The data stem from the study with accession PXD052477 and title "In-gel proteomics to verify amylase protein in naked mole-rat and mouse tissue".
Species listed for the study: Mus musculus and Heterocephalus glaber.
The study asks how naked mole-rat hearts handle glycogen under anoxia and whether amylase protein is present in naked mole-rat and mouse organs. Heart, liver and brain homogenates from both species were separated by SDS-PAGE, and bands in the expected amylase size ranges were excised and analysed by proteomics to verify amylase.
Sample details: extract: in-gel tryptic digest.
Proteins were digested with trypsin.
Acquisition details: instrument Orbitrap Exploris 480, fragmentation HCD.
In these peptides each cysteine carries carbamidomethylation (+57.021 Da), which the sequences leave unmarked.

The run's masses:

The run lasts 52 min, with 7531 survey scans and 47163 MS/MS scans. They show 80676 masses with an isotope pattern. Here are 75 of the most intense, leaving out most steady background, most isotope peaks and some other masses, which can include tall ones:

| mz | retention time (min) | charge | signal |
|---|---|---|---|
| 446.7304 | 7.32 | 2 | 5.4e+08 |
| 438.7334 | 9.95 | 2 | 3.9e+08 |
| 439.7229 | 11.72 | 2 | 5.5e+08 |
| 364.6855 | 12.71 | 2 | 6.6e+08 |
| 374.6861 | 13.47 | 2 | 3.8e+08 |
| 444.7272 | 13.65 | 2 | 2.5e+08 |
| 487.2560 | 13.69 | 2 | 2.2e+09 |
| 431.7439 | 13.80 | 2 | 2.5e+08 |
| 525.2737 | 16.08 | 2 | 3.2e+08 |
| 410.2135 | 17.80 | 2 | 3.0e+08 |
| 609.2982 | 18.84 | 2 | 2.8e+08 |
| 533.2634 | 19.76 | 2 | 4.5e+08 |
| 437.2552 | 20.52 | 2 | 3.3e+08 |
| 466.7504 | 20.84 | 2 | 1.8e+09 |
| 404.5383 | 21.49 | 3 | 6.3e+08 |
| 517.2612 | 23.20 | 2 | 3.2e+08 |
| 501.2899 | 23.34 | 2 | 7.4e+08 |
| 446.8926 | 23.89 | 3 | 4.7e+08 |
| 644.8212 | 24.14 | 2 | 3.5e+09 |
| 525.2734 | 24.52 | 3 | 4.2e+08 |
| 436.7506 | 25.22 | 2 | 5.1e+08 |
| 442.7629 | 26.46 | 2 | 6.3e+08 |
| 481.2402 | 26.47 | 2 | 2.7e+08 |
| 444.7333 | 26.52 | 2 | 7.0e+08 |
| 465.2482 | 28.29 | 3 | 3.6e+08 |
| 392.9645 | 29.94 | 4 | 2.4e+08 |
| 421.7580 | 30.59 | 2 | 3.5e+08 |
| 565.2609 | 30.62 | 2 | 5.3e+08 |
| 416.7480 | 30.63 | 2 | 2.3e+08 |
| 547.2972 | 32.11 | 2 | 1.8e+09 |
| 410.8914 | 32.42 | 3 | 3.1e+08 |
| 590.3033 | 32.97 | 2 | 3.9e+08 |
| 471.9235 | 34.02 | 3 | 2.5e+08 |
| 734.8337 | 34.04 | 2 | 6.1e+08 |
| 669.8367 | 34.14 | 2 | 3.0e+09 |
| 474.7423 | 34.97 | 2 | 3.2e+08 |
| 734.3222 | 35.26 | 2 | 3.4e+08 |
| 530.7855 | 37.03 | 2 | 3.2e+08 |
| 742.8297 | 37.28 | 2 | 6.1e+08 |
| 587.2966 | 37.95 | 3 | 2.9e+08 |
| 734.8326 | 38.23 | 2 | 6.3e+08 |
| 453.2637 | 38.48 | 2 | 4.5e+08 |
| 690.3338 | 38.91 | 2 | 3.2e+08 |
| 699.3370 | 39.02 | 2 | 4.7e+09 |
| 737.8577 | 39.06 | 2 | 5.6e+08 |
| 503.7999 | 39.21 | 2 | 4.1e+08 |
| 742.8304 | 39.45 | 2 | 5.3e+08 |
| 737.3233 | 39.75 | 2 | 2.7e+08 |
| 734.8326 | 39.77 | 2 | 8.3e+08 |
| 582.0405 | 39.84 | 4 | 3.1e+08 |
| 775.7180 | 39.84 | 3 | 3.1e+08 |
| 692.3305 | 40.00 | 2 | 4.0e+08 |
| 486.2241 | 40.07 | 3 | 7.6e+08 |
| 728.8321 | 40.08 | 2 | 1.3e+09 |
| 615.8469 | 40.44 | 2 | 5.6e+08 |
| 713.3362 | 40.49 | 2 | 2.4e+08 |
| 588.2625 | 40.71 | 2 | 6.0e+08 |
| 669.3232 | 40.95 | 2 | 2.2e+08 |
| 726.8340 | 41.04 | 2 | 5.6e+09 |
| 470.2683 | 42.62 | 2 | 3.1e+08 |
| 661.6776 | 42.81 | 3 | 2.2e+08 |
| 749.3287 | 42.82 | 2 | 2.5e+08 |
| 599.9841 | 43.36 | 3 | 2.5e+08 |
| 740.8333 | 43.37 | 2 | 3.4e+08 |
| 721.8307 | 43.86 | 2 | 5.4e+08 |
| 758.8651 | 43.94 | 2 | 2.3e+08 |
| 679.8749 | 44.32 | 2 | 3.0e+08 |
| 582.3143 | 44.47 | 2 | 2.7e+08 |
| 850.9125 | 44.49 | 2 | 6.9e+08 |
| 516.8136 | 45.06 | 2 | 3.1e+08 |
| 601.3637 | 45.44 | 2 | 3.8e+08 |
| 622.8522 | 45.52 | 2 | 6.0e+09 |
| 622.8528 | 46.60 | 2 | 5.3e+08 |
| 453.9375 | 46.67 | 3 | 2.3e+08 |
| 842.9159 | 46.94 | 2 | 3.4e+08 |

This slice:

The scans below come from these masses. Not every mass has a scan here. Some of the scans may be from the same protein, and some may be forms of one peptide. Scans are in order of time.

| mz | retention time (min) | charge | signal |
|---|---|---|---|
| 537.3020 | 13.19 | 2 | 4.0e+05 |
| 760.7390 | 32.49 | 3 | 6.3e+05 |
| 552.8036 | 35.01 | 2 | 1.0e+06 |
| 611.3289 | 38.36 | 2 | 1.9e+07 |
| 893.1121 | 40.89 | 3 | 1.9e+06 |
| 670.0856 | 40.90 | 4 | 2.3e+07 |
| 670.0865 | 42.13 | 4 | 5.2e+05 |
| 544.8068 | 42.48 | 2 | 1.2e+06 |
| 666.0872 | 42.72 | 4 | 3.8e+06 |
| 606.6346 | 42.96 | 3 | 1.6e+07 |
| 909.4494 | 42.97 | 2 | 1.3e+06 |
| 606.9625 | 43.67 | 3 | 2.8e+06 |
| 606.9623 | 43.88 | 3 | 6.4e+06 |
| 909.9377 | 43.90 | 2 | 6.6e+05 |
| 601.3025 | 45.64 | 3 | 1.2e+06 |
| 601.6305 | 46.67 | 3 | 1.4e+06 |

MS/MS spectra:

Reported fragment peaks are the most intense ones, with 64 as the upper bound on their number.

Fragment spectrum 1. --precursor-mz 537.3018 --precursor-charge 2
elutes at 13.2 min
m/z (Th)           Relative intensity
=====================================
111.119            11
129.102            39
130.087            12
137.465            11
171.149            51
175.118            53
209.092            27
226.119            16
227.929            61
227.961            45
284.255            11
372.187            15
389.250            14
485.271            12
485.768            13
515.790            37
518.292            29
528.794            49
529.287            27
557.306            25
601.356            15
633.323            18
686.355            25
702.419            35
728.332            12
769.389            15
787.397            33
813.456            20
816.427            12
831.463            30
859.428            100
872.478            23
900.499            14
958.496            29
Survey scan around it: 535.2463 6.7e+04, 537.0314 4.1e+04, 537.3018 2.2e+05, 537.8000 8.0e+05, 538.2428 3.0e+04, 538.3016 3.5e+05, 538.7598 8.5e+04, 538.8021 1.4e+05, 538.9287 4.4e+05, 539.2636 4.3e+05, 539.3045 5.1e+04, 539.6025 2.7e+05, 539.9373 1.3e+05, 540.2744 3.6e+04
Explained peaks: 175.12 [y1], 389.25 [y3], 518.29 [y4], 702.42 [y6], 831.46 [y7], 372.19 [b3], 485.27 [b4], 226.12 [b2-NH3]
Possible identities:
  KNEIAELTR, 99%
Source protein: Keratin, type II cytoskeletal 79 (Krt79, Q8VED5, Mus musculus) (or a close relative)

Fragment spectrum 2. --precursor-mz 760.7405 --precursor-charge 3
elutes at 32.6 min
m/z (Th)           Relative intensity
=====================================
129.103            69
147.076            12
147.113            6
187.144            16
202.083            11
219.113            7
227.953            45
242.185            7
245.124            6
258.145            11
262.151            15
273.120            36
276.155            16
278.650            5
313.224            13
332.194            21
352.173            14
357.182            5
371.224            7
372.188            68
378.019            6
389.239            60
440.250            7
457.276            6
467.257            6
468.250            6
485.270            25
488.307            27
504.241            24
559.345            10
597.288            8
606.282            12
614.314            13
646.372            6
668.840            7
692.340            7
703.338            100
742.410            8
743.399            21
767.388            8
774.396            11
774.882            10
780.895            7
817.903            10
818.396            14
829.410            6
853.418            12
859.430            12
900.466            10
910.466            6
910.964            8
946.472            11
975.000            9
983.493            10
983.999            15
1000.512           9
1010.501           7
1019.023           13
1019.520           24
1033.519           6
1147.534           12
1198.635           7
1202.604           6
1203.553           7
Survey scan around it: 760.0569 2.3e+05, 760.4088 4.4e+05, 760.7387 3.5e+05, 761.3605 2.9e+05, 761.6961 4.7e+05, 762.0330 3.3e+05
Explained peaks: nothing assigned
Possible identities: no confident match

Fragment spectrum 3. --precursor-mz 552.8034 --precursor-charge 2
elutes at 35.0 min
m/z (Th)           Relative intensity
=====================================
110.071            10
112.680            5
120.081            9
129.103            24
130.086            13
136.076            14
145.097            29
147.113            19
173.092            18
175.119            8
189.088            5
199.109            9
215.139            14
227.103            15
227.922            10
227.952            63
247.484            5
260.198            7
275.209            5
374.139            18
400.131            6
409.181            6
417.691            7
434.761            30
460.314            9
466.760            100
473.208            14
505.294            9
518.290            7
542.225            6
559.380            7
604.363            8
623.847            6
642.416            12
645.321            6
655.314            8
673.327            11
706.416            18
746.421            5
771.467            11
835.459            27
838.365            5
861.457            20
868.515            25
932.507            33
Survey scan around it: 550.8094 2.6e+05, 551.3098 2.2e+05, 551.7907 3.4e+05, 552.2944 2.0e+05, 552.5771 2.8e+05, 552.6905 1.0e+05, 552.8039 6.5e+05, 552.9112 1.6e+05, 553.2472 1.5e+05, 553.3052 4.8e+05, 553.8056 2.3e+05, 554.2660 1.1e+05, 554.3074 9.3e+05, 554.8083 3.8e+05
Explained peaks: 147.11 [y1], 260.20 [y2], 460.31 [y4], 559.38 [y5], 706.42 [y6], 835.46 [y7], 932.51 [y8], 466.76 [y8++], 173.09 [b2], 129.10 [y1-H2O], 130.09 [y1-NH3], 642.42 [y6-CH4SO], 771.47 [y7-CH4SO], 868.52 [y8-CH4SO], 434.76 [y8-CH4SO++], 145.10 [a2], 199.11 [int TP], 227.10 [int PE], 374.14 [int PEM(+15.99)], 473.21 [int PEM(+15.99)V], 673.33 [int PEM(+15.99)VSL]
Possible identities:
  ATPEM(+15.99)VSLLK, 99%
Source protein: Glutaryl-CoA dehydrogenase, mitochondrial (GW7_16083, G5BYW3, Heterocephalus glaber)

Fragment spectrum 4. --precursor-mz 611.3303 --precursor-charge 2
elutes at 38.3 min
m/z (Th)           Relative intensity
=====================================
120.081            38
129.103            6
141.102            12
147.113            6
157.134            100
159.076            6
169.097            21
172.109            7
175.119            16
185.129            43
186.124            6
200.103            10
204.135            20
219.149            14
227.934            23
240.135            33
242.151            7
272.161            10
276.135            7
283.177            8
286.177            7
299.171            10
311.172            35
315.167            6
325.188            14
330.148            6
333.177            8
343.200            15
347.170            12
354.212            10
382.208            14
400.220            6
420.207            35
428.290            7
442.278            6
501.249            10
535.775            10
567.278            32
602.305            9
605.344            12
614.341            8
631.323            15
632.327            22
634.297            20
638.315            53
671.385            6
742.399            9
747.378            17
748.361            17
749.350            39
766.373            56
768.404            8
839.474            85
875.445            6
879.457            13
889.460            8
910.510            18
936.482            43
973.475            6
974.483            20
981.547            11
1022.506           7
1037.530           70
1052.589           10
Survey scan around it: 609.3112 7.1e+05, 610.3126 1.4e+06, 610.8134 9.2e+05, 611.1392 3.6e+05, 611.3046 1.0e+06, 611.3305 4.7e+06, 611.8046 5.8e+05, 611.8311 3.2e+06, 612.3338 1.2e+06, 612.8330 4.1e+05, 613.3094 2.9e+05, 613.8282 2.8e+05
Explained peaks: 147.11 [y1], 204.14 [y2], 333.18 [y3], 420.21 [y4], 567.28 [y5], 638.32 [y6], 766.37 [y7], 879.46 [y8], 936.48 [y9], 1037.53 [y10], 185.13 [b2], 286.18 [b3], 343.20 [b4], 129.10 [y1-H2O], 186.12 [y2-H2O], 315.17 [y3-H2O], 748.36 [y7-H2O], 749.35 [y7-NH3], 325.19 [b4-H2O], 157.13 [a2], 159.08 [int TG], 172.11 [int QA-CO], 200.10 [int QA], 242.15 [int IQ], 272.16 [int ITG], 299.17 [int GIQ], 347.17 [int QAF], 400.22 [int TGIQ], 120.08 [F immonium]
Possible identities:
  AITGIQAFSEGK, 99%
Source protein: Glutaryl-CoA dehydrogenase, mitochondrial (GW7_16083, G5BYW3, Heterocephalus glaber)

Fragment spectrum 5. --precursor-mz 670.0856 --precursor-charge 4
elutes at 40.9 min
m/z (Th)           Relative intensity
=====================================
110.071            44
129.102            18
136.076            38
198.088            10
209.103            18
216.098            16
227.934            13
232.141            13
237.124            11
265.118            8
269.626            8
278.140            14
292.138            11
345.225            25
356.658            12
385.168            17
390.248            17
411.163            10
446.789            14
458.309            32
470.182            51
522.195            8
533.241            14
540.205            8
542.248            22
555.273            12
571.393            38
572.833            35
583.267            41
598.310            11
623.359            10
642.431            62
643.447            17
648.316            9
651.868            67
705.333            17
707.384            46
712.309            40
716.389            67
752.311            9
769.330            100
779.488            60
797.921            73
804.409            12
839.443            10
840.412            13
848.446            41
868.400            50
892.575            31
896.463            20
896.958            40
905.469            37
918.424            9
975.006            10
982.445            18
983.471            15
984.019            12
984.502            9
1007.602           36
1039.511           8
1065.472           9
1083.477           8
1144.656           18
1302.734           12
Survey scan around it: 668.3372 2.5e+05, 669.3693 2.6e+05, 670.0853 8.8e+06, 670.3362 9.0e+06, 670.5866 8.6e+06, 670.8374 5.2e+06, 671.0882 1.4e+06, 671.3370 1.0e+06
Explained peaks: 232.14 [y2], 345.23 [y3], 458.31 [y4], 571.39 [y5], 642.43 [y6], 779.49 [y7], 390.25 [y7++], 892.58 [y8], 446.79 [y8++], 1007.60 [y9], 1144.66 [y10], 572.83 [y10++], 623.36 [y11++], 1302.73 [y12], 651.87 [y12++], 716.39 [y13++], 797.92 [y14++], 848.45 [y15++], 905.47 [y16++], 209.10 [b2], 470.18 [b4], 583.27 [b5], 292.14 [b5++], 712.31 [b6], 356.66 [b6++], 769.33 [b7], 385.17 [b7++], 868.40 [b8], 982.45 [b9], 542.25 [b10++], 707.38 [y13-H2O++], 839.44 [y15-H2O++], 896.46 [y16-H2O++], 896.96 [y16-NH3++], 975.01 [y18-NH3++], 1039.51 [y19-NH3++], 705.33 [b7-CH4SO], 752.31 [b7-NH3], 1065.47 [b10-H2O], 533.24 [b10-H2O++], 555.27 [a5], 198.09 [int NT-H2O], 216.10 [int NT], 237.12 [int TY-CO], 265.12 [int TY], 411.16 [int GTHD], 110.07 [H immonium], 136.08 [Y immonium]
Possible identities:
  HAM(+15.99)NLEGVNTYEGTHDIHALILGR, 99%
Source protein: Glutaryl-CoA dehydrogenase, mitochondrial (GW7_16083, G5BYW3, Heterocephalus glaber)

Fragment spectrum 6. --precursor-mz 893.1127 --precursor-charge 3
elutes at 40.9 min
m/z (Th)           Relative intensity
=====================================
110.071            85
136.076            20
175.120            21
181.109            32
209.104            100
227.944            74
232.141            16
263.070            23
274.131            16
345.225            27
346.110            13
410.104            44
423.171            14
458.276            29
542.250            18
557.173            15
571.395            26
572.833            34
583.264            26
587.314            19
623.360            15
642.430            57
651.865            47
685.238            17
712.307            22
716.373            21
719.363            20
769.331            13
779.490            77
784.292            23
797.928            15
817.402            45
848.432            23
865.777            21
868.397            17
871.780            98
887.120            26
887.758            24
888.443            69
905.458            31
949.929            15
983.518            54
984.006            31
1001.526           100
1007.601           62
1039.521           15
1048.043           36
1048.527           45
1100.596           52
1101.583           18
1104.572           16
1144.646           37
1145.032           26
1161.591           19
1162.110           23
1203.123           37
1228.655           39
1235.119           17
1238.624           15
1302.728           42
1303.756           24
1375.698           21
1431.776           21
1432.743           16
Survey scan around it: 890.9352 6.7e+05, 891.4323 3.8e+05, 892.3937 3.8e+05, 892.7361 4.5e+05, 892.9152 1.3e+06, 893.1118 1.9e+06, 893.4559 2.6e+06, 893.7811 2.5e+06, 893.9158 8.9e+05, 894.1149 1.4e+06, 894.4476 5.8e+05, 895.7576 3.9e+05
Same neutral mass as scan 5, in a different charge state and at about the same time. Shared peaks include that scan's y10, y10++, y11++, y12, y12++, y14++, y15++ and y16++.
Explained peaks: 175.12 [y1], 232.14 [y2], 345.23 [y3], 571.40 [y5], 642.43 [y6], 779.49 [y7], 1007.60 [y9], 1144.65 [y10], 572.83 [y10++], 623.36 [y11++], 1302.73 [y12], 651.87 [y12++], 1431.78 [y13], 797.93 [y14++], 848.43 [y15++], 905.46 [y16++], 983.52 [y18++], 1048.04 [y19++], 1104.57 [y20++], 1161.59 [y21++], 1235.12 [y22++], 209.10 [b2], 583.26 [b5], 712.31 [b6], 769.33 [b7], 868.40 [b8], 542.25 [b10++], 949.93 [b17++], 1039.52 [y19-NH3++], 1203.12 [y22-CH4SO++], 181.11 [a2], 871.78 [parent-CH4SO+++], 887.12 [parent-H2O+++], 110.07 [H immonium], 136.08 [Y immonium]
Possible identities:
  HAM(+15.99)NLEGVNTYEGTHDIHALILGR, 99%
Source protein: Glutaryl-CoA dehydrogenase, mitochondrial (GW7_16083, G5BYW3, Heterocephalus glaber)
Probably co-isolated: DM(+15.99)M(+15.99)FQVLATEEPSVR, charge 2, m/z 892.91; its peaks: 263.07 [b2], 410.10 [b3], 458.28 [y4], 557.17 [b4], 587.31 [y5], 685.24 [b5], 817.40 [y7], 888.44 [y8], 1001.53 [y9], 1100.60 [y10], 1228.66 [y11]

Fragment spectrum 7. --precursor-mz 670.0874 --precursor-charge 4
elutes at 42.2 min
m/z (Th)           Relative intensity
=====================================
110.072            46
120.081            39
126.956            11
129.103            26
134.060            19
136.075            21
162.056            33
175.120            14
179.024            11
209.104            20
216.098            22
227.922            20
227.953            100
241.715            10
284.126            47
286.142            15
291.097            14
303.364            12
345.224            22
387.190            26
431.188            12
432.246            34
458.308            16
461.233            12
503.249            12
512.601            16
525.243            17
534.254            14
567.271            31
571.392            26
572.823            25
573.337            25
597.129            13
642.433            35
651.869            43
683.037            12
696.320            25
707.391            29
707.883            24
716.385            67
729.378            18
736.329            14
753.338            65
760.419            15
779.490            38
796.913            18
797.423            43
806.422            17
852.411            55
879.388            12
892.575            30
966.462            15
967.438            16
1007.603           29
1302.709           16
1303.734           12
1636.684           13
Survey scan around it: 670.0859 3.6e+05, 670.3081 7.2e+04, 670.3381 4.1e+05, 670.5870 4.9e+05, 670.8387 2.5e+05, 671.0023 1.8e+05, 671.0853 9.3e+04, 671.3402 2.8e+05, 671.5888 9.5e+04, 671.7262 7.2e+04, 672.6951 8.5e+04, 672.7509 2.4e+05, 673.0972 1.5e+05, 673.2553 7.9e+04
Same neutral mass as scan 6, at another charge. The peaks in common include scan 6's y1, y3, y5, y6, y7, y9, y12 and y12++.
Explained peaks: 175.12 [y1], 345.22 [y3], 458.31 [y4], 571.39 [y5], 642.43 [y6], 779.49 [y7], 892.58 [y8], 1007.60 [y9], 1302.71 [y12], 651.87 [y12++], 716.39 [y13++], 209.10 [b2], 707.39 [y13-H2O++], 707.88 [y13-NH3++], 286.14 [int EGV], 110.07 [H immonium], 136.08 [Y immonium]
Possible identities:
  HAM(+15.99)NLEGVNTYEGTHDIHALILGR, 95%
Source protein: Glutaryl-CoA dehydrogenase, mitochondrial (GW7_16083, G5BYW3, Heterocephalus glaber)

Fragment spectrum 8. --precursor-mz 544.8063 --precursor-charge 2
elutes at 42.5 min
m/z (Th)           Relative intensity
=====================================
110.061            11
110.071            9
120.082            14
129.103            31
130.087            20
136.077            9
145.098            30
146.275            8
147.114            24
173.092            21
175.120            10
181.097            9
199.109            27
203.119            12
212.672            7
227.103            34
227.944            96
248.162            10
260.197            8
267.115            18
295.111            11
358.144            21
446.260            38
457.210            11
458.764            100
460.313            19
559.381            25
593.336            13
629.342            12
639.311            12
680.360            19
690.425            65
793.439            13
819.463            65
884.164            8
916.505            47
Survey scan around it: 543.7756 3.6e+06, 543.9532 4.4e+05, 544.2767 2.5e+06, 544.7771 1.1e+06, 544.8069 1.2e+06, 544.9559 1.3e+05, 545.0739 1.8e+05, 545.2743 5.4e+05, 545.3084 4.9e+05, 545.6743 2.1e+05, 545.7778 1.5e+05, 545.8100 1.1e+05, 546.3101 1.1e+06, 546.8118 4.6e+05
Against scan 3, this peptide measures about 15.99 Da lighter. Recurring here: scan 3's b2, y1, y2, y4 and y5. Shifted by that mass, divided by the ion's charge: that scan's y6 to 690.43, y7 to 819.46, y8 to 916.51, y8++ to 458.76.
Explained peaks: 147.11 [y1], 260.20 [y2], 460.31 [y4], 559.38 [y5], 690.43 [y6], 819.46 [y7], 916.51 [y8], 458.76 [y8++], 173.09 [b2], 129.10 [y1-H2O], 130.09 [y1-NH3], 145.10 [a2], 181.10 [int TP-H2O], 199.11 [int TP], 227.10 [int PE], 358.14 [int PEM], 457.21 [int PEMV]
Possible identities:
  ATPEMVSLLK, 99%
Source protein: Glutaryl-CoA dehydrogenase, mitochondrial (GW7_16083, G5BYW3, Heterocephalus glaber)

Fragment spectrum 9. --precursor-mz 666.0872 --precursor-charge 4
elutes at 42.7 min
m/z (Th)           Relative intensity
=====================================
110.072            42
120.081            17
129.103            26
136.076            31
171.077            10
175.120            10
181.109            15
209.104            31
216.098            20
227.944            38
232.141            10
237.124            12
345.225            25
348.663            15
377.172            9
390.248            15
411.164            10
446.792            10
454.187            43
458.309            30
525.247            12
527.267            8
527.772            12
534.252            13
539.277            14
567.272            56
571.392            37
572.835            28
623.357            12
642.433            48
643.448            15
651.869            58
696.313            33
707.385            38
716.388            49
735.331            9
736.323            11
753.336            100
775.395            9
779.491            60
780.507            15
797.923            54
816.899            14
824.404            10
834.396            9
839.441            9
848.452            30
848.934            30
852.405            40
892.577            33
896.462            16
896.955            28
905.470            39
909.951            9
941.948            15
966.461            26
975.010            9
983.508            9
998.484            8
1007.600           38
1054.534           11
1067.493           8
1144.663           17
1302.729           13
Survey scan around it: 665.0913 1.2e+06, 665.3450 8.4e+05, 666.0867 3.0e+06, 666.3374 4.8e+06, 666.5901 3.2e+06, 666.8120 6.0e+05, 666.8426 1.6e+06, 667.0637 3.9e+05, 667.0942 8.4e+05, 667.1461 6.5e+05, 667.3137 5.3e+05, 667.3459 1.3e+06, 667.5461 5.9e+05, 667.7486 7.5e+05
Compared with scan 5, the neutral mass is about 15.99 Da lighter. The peaks in common include that scan's y10++, y11++, y12, y12++, y13++, y14++, y15++ and y16++. Moved by the same mass, divided by the ion's charge: scan 5's b4 to 454.19, b5 to 567.27, b6 to 696.31, b6++ to 348.66, b7 to 753.34.
Explained peaks: 175.12 [y1], 232.14 [y2], 345.23 [y3], 458.31 [y4], 571.39 [y5], 642.43 [y6], 779.49 [y7], 390.25 [y7++], 892.58 [y8], 446.79 [y8++], 1007.60 [y9], 1144.66 [y10], 572.84 [y10++], 623.36 [y11++], 1302.73 [y12], 651.87 [y12++], 716.39 [y13++], 797.92 [y14++], 848.45 [y15++], 905.47 [y16++], 983.51 [y18++], 209.10 [b2], 454.19 [b4], 567.27 [b5], 696.31 [b6], 348.66 [b6++], 753.34 [b7], 377.17 [b7++], 852.41 [b8], 1067.49 [b10], 534.25 [b10++], 707.39 [y13-H2O++], 839.44 [y15-H2O++], 896.46 [y16-H2O++], 896.96 [y16-NH3++], 975.01 [y18-NH3++], 834.40 [b8-H2O], 525.25 [b10-H2O++], 181.11 [a2], 539.28 [a5], 824.40 [a8], 216.10 [int NT], 411.16 [int GTHD], 110.07 [H immonium], 136.08 [Y immonium]
Possible identities:
  HAMNLEGVNTYEGTHDIHALILGR, 99%
Source protein: Glutaryl-CoA dehydrogenase, mitochondrial (GW7_16083, G5BYW3, Heterocephalus glaber)

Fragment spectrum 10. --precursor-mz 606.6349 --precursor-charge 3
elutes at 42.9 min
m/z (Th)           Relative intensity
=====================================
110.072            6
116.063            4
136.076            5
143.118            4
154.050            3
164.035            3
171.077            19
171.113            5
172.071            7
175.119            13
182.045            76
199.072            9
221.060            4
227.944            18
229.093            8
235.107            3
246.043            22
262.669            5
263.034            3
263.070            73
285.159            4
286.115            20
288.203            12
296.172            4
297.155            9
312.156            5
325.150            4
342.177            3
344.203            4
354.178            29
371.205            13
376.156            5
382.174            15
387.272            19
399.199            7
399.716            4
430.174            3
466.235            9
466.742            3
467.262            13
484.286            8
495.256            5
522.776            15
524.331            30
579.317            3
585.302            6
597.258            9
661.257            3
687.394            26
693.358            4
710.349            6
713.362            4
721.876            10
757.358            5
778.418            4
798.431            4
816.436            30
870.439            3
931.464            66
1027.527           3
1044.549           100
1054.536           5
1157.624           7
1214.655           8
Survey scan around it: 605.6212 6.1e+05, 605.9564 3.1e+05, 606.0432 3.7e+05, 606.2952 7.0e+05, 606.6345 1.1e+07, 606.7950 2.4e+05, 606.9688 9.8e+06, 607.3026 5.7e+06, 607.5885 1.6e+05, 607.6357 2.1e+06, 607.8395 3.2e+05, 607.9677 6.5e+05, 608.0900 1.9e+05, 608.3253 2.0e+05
Explained peaks: 175.12 [y1], 288.20 [y2], 387.27 [y3], 524.33 [y4], 262.67 [y4++], 687.39 [y5], 344.20 [y5++], 816.44 [y6], 931.46 [y7], 466.24 [y7++], 1044.55 [y8], 522.78 [y8++], 1157.62 [y9], 579.32 [y9++], 1214.66 [y10], 693.36 [y12++], 721.88 [y13++], 778.42 [y14++], 263.07 [b2], 376.16 [b3], 661.26 [b7], 798.43 [y6-H2O], 399.72 [y6-H2O++], 1027.53 [y8-NH3], 713.36 [y13-NH3++], 199.07 [b2-CH4SO], 312.16 [b3-CH4SO], 710.35 [b8-CH4SO], 585.30 [parent-CH4SO+++], 143.12 [int LG-CO], 171.11 [int LG], 172.07 [int GN], 229.09 [int GGN], 285.16 [int NGI], 286.12 [int GGNG], 342.18 [int LGGN], 430.17 [int EYH], 110.07 [H immonium], 136.08 [Y immonium]
Possible identities:
  DM(+15.99)LGGNGILDEYHVIR, 99%
Source protein: Glutaryl-CoA dehydrogenase, mitochondrial (GW7_16083, G5BYW3, Heterocephalus glaber)

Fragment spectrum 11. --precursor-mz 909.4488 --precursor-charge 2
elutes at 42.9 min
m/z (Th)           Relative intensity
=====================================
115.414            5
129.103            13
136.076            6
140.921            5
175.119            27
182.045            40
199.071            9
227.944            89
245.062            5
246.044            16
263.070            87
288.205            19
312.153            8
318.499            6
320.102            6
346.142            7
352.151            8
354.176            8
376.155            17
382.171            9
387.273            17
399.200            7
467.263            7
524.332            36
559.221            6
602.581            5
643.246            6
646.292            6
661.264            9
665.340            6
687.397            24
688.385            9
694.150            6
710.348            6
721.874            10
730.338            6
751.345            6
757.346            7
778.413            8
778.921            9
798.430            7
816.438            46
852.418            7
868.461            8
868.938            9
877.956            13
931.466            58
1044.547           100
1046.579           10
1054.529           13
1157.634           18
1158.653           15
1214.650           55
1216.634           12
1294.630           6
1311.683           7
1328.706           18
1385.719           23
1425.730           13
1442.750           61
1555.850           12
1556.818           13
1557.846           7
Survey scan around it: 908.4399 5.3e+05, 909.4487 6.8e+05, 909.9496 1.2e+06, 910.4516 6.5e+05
The same neutral mass as scan 10, in a different charge state and at about the same time. The peaks in common include scan 10's y5, y6, y7, y8, y9, y10, y13++ and y14++.
Explained peaks: 175.12 [y1], 288.21 [y2], 387.27 [y3], 524.33 [y4], 687.40 [y5], 816.44 [y6], 931.47 [y7], 1044.55 [y8], 1157.63 [y9], 1214.65 [y10], 1328.71 [y11], 1385.72 [y12], 1442.75 [y13], 721.87 [y13++], 778.41 [y14++], 263.07 [b2], 376.16 [b3], 661.26 [b7], 798.43 [y6-H2O], 1311.68 [y11-NH3], 1425.73 [y13-NH3], 199.07 [b2-CH4SO], 245.06 [b2-H2O], 643.25 [b7-H2O], 710.35 [b8-CH4SO], 757.35 [b14-NH3++], 136.08 [Y immonium], 778.92 [y14++ iso1]
Possible identities:
  DM(+15.99)LGGNGILDEYHVIR, 99%
Source protein: Glutaryl-CoA dehydrogenase, mitochondrial (GW7_16083, G5BYW3, Heterocephalus glaber)

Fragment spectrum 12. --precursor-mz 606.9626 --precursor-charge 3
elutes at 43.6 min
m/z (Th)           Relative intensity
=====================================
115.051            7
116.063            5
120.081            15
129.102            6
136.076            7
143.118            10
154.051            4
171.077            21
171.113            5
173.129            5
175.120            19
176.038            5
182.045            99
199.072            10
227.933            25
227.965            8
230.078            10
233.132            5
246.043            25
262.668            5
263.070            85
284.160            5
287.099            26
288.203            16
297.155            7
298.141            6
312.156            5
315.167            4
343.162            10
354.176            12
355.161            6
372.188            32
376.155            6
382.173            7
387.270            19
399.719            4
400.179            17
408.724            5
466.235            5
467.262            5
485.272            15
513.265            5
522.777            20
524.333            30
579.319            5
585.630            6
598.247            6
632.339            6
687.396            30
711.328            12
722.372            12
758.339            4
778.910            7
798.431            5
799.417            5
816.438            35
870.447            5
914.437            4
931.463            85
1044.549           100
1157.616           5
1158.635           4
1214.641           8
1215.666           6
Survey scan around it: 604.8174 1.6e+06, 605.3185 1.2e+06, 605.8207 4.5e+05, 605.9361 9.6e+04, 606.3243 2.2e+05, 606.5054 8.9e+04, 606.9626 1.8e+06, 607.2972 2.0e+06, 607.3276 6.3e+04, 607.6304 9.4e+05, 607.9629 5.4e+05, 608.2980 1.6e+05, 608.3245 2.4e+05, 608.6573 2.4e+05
Compared with scan 11, this peptide measures about 0.98 Da heavier. Recurring here: scan 11's y3, y4, y5, y6, y7, y8, y9 and y10. Shifted by that mass, divided by the ion's charge: that scan's y13++ to 722.37, y14++ to 778.91.
Explained peaks: 175.12 [y1], 288.20 [y2], 387.27 [y3], 524.33 [y4], 262.67 [y4++], 687.40 [y5], 816.44 [y6], 408.72 [y6++], 931.46 [y7], 466.24 [y7++], 1044.55 [y8], 522.78 [y8++], 1157.62 [y9], 579.32 [y9++], 1214.64 [y10], 722.37 [y13++], 778.91 [y14++], 263.07 [b2], 376.16 [b3], 798.43 [y6-H2O], 799.42 [y6-NH3], 399.72 [y6-H2O++], 914.44 [y7-NH3], 199.07 [b2-CH4SO], 312.16 [b3-CH4SO], 598.25 [b7-CH4SO], 711.33 [b8-CH4SO], 585.63 [parent-CH4SO+++], 115.05 [int GG], 143.12 [int LG-CO], 171.11 [int LG], 230.08 [int GGN(+0.98)], 287.10 [int GGN(+0.98)G], 343.16 [int LGGN(+0.98)], 136.08 [Y immonium]
Possible identities:
  DM(+15.99)LGGN(+0.98)GILDEYHVIR, 90%
Source protein: Glutaryl-CoA dehydrogenase, mitochondrial (GW7_16083, G5BYW3, Heterocephalus glaber)

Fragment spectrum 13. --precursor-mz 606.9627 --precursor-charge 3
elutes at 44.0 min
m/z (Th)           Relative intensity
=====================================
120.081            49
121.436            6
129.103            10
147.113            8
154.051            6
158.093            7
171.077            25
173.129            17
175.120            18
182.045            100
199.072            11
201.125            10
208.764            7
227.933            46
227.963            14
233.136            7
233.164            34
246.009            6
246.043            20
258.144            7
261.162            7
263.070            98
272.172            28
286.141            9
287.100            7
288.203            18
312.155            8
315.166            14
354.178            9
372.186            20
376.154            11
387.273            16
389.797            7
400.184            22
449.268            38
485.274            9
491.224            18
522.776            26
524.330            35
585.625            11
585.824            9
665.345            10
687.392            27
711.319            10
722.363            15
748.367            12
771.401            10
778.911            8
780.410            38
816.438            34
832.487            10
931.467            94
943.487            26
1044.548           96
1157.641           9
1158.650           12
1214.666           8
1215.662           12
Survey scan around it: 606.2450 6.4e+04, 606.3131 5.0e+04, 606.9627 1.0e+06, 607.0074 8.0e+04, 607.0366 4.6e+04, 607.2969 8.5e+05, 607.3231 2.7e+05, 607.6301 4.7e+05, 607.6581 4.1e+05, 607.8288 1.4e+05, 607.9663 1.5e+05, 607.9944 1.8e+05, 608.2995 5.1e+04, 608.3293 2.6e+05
Same precursor as scan 12 and at about the same time. Shared peaks include scan 12's y6, y7, y8, y8++, y9, y10, y13++ and y14++.
Explained peaks: 175.12 [y1], 288.20 [y2], 387.27 [y3], 524.33 [y4], 687.39 [y5], 816.44 [y6], 931.47 [y7], 1044.55 [y8], 522.78 [y8++], 1157.64 [y9], 1214.67 [y10], 665.35 [y11++], 722.36 [y13++], 778.91 [y14++], 263.07 [b2], 376.15 [b3], 158.09 [y1-NH3], 199.07 [b2-CH4SO], 312.16 [b3-CH4SO], 585.63 [parent-CH4SO+++], 286.14 [int N(+0.98)GI], 287.10 [int GGN(+0.98)G], 1158.65 [y9 iso1], 1215.66 [y10 iso1]
Possible identities:
  DM(+15.99)LGGN(+0.98)GILDEYHVIR, 95%
Source protein: Glutaryl-CoA dehydrogenase, mitochondrial (GW7_16083, G5BYW3, Heterocephalus glaber)

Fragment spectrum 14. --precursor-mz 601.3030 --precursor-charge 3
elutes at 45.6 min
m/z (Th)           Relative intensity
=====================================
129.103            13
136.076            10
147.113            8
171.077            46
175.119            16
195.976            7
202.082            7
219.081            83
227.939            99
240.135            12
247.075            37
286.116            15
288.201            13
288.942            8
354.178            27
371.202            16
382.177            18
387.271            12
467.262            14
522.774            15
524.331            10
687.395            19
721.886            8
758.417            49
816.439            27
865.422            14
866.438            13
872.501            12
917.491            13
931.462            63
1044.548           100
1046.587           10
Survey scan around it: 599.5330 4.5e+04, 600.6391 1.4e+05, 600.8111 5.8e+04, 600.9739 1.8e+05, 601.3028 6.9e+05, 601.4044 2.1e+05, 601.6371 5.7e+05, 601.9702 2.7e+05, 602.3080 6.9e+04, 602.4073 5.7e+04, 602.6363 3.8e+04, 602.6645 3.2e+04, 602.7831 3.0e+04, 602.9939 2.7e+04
Relative to scan 10, the neutral mass is about 16.00 Da lighter. The peaks in common include scan 10's y2, y3, y4, y5, y6, y7, y8 and y8++. Moved by the same mass: scan 10's b2 to 247.08.
Explained peaks: 175.12 [y1], 288.20 [y2], 387.27 [y3], 524.33 [y4], 687.40 [y5], 816.44 [y6], 931.46 [y7], 1044.55 [y8], 522.77 [y8++], 247.08 [b2], 219.08 [a2], 286.12 [int GGNG], 136.08 [Y immonium]
Possible identities:
  DMLGGNGILDEYHVIR, 99%
Source protein: Glutaryl-CoA dehydrogenase, mitochondrial (GW7_16083, G5BYW3, Heterocephalus glaber)

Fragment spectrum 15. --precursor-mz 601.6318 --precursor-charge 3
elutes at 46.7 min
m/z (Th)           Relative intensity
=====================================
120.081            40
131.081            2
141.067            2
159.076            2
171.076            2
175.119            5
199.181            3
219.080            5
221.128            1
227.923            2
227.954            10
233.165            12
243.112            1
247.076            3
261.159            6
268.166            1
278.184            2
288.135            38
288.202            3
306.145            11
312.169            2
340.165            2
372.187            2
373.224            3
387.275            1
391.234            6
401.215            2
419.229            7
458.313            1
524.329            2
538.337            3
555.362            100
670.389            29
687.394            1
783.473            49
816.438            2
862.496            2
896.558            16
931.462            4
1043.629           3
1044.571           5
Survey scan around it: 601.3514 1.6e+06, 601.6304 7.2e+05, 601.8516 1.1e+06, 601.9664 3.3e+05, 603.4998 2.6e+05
Compared with scan 14, this peptide measures about 0.99 Da heavier. Shared peaks include that scan's b2, y1, y2, y3, y4, y5, y6 and y7.
Explained peaks: 175.12 [y1], 288.20 [y2], 387.28 [y3], 524.33 [y4], 687.39 [y5], 816.44 [y6], 931.46 [y7], 247.08 [b2], 219.08 [a2]
Possible identities:
  DMLGGN(+0.98)GILDEYHVIR, 90%
Source protein: Glutaryl-CoA dehydrogenase, mitochondrial (GW7_16083, G5BYW3, Heterocephalus glaber)

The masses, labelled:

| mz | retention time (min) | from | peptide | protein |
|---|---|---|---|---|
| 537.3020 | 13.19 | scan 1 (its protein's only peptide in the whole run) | KNEIAELTR | Krt79 (or a close relative) (rests on one peptide) |
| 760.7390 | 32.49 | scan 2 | unassigned | - |
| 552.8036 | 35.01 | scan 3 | ATPEM(+15.99)VSLLK | Glutaryl-CoA dehydrogenase, mitochondrial (G5BYW3) |
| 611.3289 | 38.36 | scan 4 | AITGIQAFSEGK | Glutaryl-CoA dehydrogenase, mitochondrial (G5BYW3) |
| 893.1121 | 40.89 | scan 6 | HAM(+15.99)NLEGVNTYEGTHDIHALILGR | Glutaryl-CoA dehydrogenase, mitochondrial (G5BYW3) |
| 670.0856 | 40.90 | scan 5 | HAM(+15.99)NLEGVNTYEGTHDIHALILGR | Glutaryl-CoA dehydrogenase, mitochondrial (G5BYW3) |
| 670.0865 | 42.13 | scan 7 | HAM(+15.99)NLEGVNTYEGTHDIHALILGR | Glutaryl-CoA dehydrogenase, mitochondrial (G5BYW3) |
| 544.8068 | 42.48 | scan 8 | ATPEMVSLLK | Glutaryl-CoA dehydrogenase, mitochondrial (G5BYW3) |
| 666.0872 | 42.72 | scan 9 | HAMNLEGVNTYEGTHDIHALILGR | Glutaryl-CoA dehydrogenase, mitochondrial (G5BYW3) |
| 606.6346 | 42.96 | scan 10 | DM(+15.99)LGGNGILDEYHVIR | Glutaryl-CoA dehydrogenase, mitochondrial (G5BYW3) |
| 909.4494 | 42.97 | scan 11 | DM(+15.99)LGGNGILDEYHVIR | Glutaryl-CoA dehydrogenase, mitochondrial (G5BYW3) |
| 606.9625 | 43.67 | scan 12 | DM(+15.99)LGGN(+0.98)GILDEYHVIR | Glutaryl-CoA dehydrogenase, mitochondrial (G5BYW3) |
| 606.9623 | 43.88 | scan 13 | DM(+15.99)LGGN(+0.98)GILDEYHVIR | Glutaryl-CoA dehydrogenase, mitochondrial (G5BYW3) |
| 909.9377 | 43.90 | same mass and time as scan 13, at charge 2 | DM(+15.99)LGGN(+0.98)GILDEYHVIR | Glutaryl-CoA dehydrogenase, mitochondrial (G5BYW3) |
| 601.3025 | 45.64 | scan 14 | DMLGGNGILDEYHVIR | Glutaryl-CoA dehydrogenase, mitochondrial (G5BYW3) |
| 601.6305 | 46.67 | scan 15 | DMLGGN(+0.98)GILDEYHVIR | Glutaryl-CoA dehydrogenase, mitochondrial (G5BYW3) |

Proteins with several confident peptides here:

- Scans 3, 4, 5, 6, 7, 8, 9, 10, 11, 12, 13, 14 and 15: 4 peptides of Glutaryl-CoA dehydrogenase, mitochondrial (GW7_16083, G5BYW3, Heterocephalus glaber). These scans cover residues 363-372 and 388-439 of its 439 residues.